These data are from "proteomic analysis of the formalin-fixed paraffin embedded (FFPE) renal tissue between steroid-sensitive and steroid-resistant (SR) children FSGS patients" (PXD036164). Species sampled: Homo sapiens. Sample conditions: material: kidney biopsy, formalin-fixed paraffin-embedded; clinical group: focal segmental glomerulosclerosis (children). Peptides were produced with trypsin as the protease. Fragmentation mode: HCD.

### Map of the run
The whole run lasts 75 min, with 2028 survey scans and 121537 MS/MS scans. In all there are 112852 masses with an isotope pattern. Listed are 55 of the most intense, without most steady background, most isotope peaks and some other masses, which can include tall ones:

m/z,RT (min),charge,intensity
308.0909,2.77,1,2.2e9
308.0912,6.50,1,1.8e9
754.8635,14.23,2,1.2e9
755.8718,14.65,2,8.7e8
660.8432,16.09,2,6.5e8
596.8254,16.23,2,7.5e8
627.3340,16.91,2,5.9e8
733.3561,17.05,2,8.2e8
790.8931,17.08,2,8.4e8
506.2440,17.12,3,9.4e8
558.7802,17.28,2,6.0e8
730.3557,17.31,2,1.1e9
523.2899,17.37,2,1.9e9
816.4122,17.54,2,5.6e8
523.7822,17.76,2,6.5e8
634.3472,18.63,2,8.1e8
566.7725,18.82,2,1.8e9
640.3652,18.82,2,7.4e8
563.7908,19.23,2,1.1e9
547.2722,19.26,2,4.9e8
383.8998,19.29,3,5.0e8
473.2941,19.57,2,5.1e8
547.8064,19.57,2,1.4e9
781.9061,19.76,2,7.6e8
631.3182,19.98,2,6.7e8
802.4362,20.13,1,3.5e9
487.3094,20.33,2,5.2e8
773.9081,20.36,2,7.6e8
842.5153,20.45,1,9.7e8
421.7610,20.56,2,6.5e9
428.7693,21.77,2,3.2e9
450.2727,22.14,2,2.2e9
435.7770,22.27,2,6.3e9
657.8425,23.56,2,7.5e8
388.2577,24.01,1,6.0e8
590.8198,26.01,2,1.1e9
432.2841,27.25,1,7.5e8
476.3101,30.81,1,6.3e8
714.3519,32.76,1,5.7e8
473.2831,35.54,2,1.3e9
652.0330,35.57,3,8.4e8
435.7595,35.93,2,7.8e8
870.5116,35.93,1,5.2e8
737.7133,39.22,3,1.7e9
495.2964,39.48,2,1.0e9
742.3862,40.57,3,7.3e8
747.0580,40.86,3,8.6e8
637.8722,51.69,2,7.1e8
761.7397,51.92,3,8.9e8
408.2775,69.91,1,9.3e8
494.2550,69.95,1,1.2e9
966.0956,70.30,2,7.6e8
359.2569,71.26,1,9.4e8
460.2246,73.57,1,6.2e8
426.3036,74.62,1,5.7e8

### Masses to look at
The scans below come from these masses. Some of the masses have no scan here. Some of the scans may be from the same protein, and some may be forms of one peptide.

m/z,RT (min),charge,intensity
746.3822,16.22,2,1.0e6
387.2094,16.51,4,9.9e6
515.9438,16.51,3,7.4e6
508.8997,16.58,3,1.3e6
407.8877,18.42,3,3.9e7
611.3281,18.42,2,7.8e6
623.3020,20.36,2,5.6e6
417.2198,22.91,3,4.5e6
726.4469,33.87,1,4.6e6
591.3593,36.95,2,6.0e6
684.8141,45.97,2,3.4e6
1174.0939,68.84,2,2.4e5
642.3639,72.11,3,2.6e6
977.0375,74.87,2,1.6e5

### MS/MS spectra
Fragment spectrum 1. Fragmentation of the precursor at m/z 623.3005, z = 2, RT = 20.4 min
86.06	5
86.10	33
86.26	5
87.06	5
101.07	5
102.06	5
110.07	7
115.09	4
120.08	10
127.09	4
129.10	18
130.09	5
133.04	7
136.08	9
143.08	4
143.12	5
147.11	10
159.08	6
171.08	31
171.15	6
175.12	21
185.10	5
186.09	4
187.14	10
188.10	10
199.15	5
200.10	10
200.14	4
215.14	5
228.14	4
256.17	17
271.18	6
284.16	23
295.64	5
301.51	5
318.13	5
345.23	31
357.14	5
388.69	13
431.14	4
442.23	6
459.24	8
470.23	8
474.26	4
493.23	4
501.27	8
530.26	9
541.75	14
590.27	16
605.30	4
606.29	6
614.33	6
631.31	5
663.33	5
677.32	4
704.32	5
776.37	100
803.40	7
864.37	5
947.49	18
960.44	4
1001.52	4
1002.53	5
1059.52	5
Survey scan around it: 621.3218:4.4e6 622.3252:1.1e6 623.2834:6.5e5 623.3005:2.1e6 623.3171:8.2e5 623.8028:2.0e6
Ranking: {"GEP(+15.99)GIP(+15.99)GFP(+15.99)GNR": "65%"}
From: Collagen alpha-1(XXI) chain (COL21A1, Q96P44), if the peptide is right
Fragment annotation: {"imm. L/I": 86.10, "imm. N": 87.06, "imm. E": 102.06, "imm. F": 120.08, "a2": 159.08, "y1": 175.12, "internal P(+15.99)GI": 284.16, "b4": 357.14, "y7++": 388.69, "a5": 442.23, "y4": 459.24, "b5": 470.23, "y10++": 530.26, "y5": 606.29, "y6": 663.33, "y7": 776.37, "y10": 1059.52}

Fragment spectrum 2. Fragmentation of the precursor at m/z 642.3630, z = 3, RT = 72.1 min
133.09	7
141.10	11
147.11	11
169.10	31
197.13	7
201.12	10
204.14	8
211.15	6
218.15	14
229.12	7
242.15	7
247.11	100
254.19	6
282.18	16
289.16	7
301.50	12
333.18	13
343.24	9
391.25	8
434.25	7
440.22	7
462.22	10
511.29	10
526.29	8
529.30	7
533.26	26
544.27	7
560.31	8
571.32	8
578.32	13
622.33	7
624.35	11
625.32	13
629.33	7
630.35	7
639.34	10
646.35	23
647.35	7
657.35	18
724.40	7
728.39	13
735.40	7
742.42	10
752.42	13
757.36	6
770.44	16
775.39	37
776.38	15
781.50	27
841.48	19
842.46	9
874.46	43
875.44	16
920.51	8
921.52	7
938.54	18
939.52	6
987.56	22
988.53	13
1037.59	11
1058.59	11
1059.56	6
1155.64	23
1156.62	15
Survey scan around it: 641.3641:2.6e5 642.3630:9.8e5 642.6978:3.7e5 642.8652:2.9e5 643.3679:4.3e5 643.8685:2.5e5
Ranking: {"QLSQSLLPAIVELAEDAK": "99%"}
From: Serine/threonine-protein phosphatase 2A 65 kDa regulatory subunit A alpha isoform (PPP2R1A, P30153) (or a close relative)
Fragment annotation: {"y1": 147.11, "y2-NH3": 201.12, "y2": 218.15, "b2": 242.15, "internal LPA": 282.18, "y3": 333.18, "b4-NH3": 440.22, "y4": 462.22, "y5": 533.26, "b5": 544.27, "y11++": 578.32, "b6-H2O": 639.34, "b6": 657.35, "b7-H2O": 752.42, "y7-H2O": 757.36, "b7": 770.44, "y7": 775.39, "y16++": 842.46, "y8": 874.46, "b9-H2O": 920.51, "b9": 938.54, "y10": 1058.59, "y11": 1155.64}

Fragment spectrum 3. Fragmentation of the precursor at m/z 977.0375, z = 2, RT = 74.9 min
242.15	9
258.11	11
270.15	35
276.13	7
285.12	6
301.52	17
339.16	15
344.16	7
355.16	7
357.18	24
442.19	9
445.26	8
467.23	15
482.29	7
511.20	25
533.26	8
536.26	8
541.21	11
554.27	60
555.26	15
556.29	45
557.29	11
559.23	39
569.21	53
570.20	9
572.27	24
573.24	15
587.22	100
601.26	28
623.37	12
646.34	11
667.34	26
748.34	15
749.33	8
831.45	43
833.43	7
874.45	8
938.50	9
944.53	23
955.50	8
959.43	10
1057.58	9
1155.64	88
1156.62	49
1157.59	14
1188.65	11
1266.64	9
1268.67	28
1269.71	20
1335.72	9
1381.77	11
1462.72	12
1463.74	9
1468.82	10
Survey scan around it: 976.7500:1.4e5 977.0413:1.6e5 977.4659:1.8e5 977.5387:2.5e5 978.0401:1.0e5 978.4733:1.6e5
Ranking: {"(+27.99)-QLSQSLLPAIVELAEDAK": "40%"}
From: Serine/threonine-protein phosphatase 2A 65 kDa regulatory subunit A alpha isoform (PPP2R1A, P30153) (or a close relative), if the peptide is right
Fragment annotation: {"a2": 242.15, "b2": 270.15, "b3-H2O": 339.16, "b3": 357.18, "b4-H2O": 467.23, "y5": 533.26, "b5-H2O": 554.27, "b5": 572.27, "internal PAIVEL": 623.37, "y6": 646.34, "b6-H2O": 667.34, "y8": 874.45, "y11": 1155.64, "y13": 1381.77, "y14": 1468.82}

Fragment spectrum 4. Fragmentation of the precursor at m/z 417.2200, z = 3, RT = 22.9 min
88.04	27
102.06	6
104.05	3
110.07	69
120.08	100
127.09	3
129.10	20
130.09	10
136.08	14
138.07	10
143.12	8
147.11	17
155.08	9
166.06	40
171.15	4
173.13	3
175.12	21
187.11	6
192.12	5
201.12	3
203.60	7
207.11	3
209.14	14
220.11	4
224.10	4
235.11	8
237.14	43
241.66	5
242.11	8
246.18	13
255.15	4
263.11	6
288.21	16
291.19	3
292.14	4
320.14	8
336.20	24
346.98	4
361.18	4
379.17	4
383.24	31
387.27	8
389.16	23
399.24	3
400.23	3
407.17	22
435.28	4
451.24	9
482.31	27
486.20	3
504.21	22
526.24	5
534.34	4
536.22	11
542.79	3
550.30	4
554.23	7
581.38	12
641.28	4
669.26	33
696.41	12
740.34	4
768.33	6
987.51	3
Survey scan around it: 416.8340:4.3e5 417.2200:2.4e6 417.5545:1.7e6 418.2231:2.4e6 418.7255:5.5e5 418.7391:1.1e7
Ranking: {"(+27.99)-HPGSFDVVHVK": "90%"}
From: Small ribosomal subunit protein eS4, X isoform (RPS4X, P62701) (or a close relative)
Fragment annotation: {"imm. D": 88.04, "imm. H": 110.07, "imm. F": 120.08, "internal PG-CO": 127.09, "y1-H2O": 129.10, "y1-NH3": 130.09, "a1": 138.07, "y1": 147.11, "internal PG": 155.08, "b1": 166.06, "y3++": 192.12, "internal VH-CO": 209.14, "a2": 235.11, "internal VH": 237.14, "y4++": 241.66, "y2": 246.18, "b2": 263.11, "y5++": 291.19, "a3": 292.14, "b3": 320.14, "internal VVH": 336.20, "a4": 379.17, "y3": 383.24, "b4-H2O": 389.16, "b4": 407.17, "internal VVHV": 435.28, "y4": 482.31, "internal PGSFD": 504.21, "a5": 526.24, "b5-H2O": 536.22, "y10++": 542.79, "b5": 554.23, "y5": 581.38, "b6": 669.26, "y6": 696.41, "a7": 740.34, "b7": 768.33}

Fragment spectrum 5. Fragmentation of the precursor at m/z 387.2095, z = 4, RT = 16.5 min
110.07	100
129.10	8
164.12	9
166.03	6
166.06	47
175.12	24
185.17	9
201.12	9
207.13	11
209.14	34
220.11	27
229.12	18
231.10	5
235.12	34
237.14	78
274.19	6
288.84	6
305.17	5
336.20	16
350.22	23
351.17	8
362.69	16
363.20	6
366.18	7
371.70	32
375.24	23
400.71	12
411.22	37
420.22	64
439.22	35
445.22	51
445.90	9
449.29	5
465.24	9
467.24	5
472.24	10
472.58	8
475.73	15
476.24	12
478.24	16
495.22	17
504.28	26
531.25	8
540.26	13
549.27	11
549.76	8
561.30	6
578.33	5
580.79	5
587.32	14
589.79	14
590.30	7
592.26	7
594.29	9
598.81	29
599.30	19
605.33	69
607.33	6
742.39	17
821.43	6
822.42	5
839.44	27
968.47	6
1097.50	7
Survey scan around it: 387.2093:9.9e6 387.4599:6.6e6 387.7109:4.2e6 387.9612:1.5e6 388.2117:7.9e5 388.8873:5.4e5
Ranking: {"LVHVEEPHTETVR": "99%"}
From: Alpha-2-macroglobulin (A2M, P01023)
Fragment annotation: {"imm. H": 110.07, "y1": 175.12, "a2": 185.17, "internal TV": 201.12, "internal PH-CO": 207.13, "internal VH-CO": 209.14, "internal VE": 229.12, "internal TE": 231.10, "internal PH": 235.12, "internal VH": 237.14, "y2": 274.19, "internal VHV": 336.20, "b3": 350.22, "y6-H2O++": 362.69, "y6++": 371.70, "y3": 375.24, "y7-H2O++": 411.22, "y7++": 420.22, "y11+++": 445.22, "b4": 449.29, "y8-H2O++": 475.73, "y12+++": 478.24, "internal HVEE": 495.22, "y4": 504.28, "y9-H2O++": 540.26, "y9++": 549.27, "b5": 578.33, "y5-H2O": 587.32, "y10-H2O++": 589.79, "y10++": 598.81, "y5": 605.33, "y6": 742.39, "y7-H2O": 821.43, "y7-NH3": 822.42, "y7": 839.44, "y8": 968.47}

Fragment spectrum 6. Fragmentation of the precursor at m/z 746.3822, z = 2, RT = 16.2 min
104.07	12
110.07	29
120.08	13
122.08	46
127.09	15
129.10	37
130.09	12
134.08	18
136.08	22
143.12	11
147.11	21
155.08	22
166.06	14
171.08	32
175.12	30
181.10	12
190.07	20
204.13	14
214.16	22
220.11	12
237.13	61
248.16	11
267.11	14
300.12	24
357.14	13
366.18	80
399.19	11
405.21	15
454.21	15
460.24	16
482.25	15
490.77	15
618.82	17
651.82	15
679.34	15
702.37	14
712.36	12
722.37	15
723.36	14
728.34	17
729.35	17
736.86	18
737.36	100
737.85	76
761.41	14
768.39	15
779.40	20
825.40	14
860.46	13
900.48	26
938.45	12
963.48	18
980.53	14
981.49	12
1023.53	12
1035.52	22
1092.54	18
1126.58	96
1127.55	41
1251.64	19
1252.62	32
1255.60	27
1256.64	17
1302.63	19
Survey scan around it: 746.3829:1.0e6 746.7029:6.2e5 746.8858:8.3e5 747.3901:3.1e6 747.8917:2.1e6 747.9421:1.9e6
Ranking: {"VHEPEPTPTVETR": "99%"}
From: Monocarboxylate transporter 8 (SLC16A2, P36021)
Fragment annotation: {"imm. H": 110.07, "y1": 175.12, "b2": 237.13, "b3": 366.18, "y3": 405.21, "y8": 900.48, "y10": 1126.58, "y11": 1255.60}

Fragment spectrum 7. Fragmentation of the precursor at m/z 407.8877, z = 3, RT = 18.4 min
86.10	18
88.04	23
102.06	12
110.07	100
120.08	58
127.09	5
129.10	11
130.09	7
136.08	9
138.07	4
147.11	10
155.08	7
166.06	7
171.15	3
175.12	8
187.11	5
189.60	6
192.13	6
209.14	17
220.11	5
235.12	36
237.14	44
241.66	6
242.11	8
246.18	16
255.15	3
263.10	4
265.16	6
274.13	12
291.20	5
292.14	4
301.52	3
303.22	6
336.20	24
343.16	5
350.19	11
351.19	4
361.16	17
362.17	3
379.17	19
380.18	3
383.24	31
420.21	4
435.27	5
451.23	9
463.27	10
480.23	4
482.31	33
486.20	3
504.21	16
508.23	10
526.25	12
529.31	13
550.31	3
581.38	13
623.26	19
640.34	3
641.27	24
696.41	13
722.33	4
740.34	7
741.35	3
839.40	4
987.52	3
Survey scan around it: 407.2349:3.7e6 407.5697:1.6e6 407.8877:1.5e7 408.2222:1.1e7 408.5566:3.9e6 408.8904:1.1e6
Compared with scan 4, this peptide measures about 28.00 Da lighter. The peaks in common include that scan's y2, y3, y3++, y4, y4++, y5, y5++ and y6. Moved by the same mass: that scan's b3 to 292.14, b4 to 379.17, b5 to 526.25, b6 to 641.27, b7 to 740.34.
Ranking: {"HPGSFDVVHVK": "99%"}
From: Small ribosomal subunit protein eS4, X isoform (RPS4X, P62701) (or a close relative)
Fragment annotation: {"imm. D": 88.04, "imm. H": 110.07, "imm. F": 120.08, "internal PG-CO": 127.09, "y1-H2O": 129.10, "y1-NH3": 130.09, "y1": 147.11, "internal PG": 155.08, "y3++": 192.13, "internal VH-CO": 209.14, "b2": 235.12, "internal VH": 237.14, "y4++": 241.66, "internal PGS": 242.11, "y2": 246.18, "internal FD": 263.10, "b3-H2O": 274.13, "y5++": 291.20, "b3": 292.14, "internal VVH": 336.20, "b4-H2O": 361.16, "internal FDV": 362.17, "b4": 379.17, "y3": 383.24, "b8++": 420.21, "internal VVHV": 435.27, "internal DVVH": 451.23, "y4": 482.31, "internal PGSFD": 504.21, "b5-H2O": 508.23, "b5": 526.25, "y5": 581.38, "b6-H2O": 623.26, "b6": 641.27, "y6": 696.41, "b7-H2O": 722.33, "b7": 740.34, "b8": 839.40, "y9": 987.52}

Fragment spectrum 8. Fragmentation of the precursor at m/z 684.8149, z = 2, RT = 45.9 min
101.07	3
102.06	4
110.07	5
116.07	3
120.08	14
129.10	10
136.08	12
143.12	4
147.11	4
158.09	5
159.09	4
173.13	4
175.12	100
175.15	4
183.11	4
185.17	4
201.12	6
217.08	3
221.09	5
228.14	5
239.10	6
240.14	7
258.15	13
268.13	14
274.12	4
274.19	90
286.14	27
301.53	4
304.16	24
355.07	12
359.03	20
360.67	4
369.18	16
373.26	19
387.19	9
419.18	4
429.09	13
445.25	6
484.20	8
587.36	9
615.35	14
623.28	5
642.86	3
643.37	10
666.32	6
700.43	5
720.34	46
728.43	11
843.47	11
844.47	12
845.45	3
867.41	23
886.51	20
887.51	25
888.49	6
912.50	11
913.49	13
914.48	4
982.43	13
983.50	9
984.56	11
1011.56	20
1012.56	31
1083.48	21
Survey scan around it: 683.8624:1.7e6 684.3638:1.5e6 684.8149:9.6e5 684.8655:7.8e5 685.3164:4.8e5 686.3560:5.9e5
Ranking: {"(+27.99)-GTVTDFPGFDER": "85%"}
From: Annexin A5 (ANXA5, P08758)
Fragment annotation: {"imm. E": 102.06, "imm. F": 120.08, "y1-NH3": 158.09, "internal TV-CO": 173.13, "y1": 175.12, "internal TV-H2O": 183.11, "internal TV": 201.12, "internal TD": 217.08, "a3": 258.15, "b3-H2O": 268.13, "b3": 286.14, "y2": 304.16, "y6++": 360.67, "b4-H2O": 369.18, "b4": 387.19, "y5": 623.28, "y6": 720.34, "y7": 867.41, "y8": 982.43, "y9": 1083.48}

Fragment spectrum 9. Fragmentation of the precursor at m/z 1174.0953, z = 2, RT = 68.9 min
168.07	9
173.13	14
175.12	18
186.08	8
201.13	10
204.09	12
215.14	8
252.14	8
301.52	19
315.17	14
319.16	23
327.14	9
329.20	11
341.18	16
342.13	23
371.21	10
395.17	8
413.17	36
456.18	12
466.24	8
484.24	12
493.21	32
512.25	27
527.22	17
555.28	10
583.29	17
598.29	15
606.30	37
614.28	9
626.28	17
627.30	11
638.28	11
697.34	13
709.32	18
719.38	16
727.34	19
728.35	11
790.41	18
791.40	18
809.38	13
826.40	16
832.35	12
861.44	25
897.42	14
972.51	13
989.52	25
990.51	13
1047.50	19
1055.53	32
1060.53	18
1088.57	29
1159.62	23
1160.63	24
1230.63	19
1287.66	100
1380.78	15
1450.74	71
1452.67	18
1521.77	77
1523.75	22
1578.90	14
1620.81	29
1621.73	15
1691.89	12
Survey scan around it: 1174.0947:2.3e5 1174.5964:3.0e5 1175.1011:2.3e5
Ranking: {"SINPDEAVAYGAAVQAAVLM(+57.02)GDK": "65%", "SINPDEAVAYGAAVQAAVLMGD(+57.02)K": "5%"}
From: Heat shock 70 kDa protein 6 (HSPA6, P17066), if the peptide is right
Fragment annotation (top candidate): {"a2": 173.13, "b2": 201.13, "b3": 315.17, "y3": 319.16, "internal NPDE": 456.18, "b6-H2O": 638.28, "b7-H2O": 709.32, "y6": 719.38, "b7": 727.34, "y7": 790.41, "b8-NH3": 809.38, "b8": 826.40, "y8": 861.44, "b9": 897.42, "y9": 989.52, "y10": 1088.57, "y11": 1159.62, "y11 isotope": 1160.63, "y12": 1230.63, "y13": 1287.66, "y14": 1450.74, "y15": 1521.77, "y17": 1691.89}

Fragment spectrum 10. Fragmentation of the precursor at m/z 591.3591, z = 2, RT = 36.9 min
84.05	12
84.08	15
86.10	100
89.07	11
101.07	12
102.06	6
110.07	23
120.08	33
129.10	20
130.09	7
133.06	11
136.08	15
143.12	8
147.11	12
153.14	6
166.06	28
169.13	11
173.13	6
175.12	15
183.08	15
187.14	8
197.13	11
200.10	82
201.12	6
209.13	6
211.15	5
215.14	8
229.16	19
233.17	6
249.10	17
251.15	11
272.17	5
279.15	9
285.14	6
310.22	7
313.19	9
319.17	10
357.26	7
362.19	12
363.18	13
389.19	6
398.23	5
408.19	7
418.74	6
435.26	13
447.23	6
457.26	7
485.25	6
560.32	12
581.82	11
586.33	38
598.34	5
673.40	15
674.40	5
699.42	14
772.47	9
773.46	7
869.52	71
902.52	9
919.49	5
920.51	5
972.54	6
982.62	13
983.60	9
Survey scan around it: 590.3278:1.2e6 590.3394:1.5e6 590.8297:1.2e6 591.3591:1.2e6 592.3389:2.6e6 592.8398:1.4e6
Ranking: {"AQLPVLLQSGR": "99%"}
From: Collagen alpha-1(XXI) chain (COL21A1, Q96P44)
Fragment annotation: {"imm. Q-NH3": 84.05, "imm. L/I": 86.10, "imm. Q": 101.07, "internal PV-CO": 169.13, "y1": 175.12, "b2-NH3": 183.08, "internal PV": 197.13, "b2": 200.10, "internal LP": 211.15, "internal LPV": 310.22, "b3": 313.19, "y8++": 435.26, "y4": 447.23, "y5": 560.32, "y6": 673.40, "y7": 772.47, "y8": 869.52, "y9": 982.62}

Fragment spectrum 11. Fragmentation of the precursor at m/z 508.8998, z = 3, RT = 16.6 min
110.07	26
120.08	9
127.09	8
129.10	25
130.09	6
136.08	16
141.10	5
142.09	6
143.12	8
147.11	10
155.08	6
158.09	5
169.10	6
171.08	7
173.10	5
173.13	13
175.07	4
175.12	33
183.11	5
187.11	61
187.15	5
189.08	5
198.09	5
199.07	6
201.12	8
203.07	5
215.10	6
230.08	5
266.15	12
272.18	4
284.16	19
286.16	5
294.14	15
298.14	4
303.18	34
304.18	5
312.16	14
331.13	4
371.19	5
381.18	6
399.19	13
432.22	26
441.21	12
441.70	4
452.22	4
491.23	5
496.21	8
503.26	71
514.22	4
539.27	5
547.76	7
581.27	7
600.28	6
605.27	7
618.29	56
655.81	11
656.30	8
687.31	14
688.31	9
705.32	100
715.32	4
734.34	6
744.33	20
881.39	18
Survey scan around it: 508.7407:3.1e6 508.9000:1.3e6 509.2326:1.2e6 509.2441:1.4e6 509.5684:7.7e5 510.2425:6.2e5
Ranking: {"DVTN(+0.98)NVHYENYR": "90%", "DVTNN(+0.98)VHYENYR": "10%"}
From: Septin-7 (SEPTIN7, Q16181)
Fragment annotation (top candidate): {"imm. H": 110.07, "imm. Y": 136.08, "y1-NH3": 158.09, "y1": 175.12, "a2": 187.11, "b2": 215.10, "b3-H2O": 298.14, "y6++": 441.21, "y3": 452.22, "y8++": 547.76, "y4": 581.27, "y9++": 605.27, "y11++": 705.32, "y5": 744.33, "y6": 881.39}

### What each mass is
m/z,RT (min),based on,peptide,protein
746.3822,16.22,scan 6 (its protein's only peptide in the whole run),VHEPEPTPTVETR,SLC16A2 (rests on one peptide)
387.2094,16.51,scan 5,LVHVEEPHTETVR,A2M
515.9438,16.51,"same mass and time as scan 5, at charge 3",LVHVEEPHTETVR,A2M
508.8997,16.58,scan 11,DVTN(+0.98)NVHYENYR (site uncertain),SEPTIN7
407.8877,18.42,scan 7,HPGSFDVVHVK,RPS4X (or a close relative)
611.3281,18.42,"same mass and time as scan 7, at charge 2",HPGSFDVVHVK,RPS4X (or a close relative)
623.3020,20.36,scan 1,GEP(+15.99)GIP(+15.99)GFP(+15.99)GNR (uncertain),"COL21A1, if the peptide is right"
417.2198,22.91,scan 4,(+27.99)-HPGSFDVVHVK,RPS4X (or a close relative)
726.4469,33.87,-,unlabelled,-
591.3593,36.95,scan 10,AQLPVLLQSGR,COL21A1
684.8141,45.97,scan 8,(+27.99)-GTVTDFPGFDER,ANXA5
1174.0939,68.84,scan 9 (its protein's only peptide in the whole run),SINPDEAVAYGAAVQAAVLM(+57.02)GDK (uncertain),"HSPA6, if the peptide is right (rests on one peptide)"
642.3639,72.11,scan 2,QLSQSLLPAIVELAEDAK,PPP2R1A (or a close relative)
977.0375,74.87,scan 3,(+27.99)-QLSQSLLPAIVELAEDAK (only a guess),"PPP2R1A (or a close relative), if the peptide is right"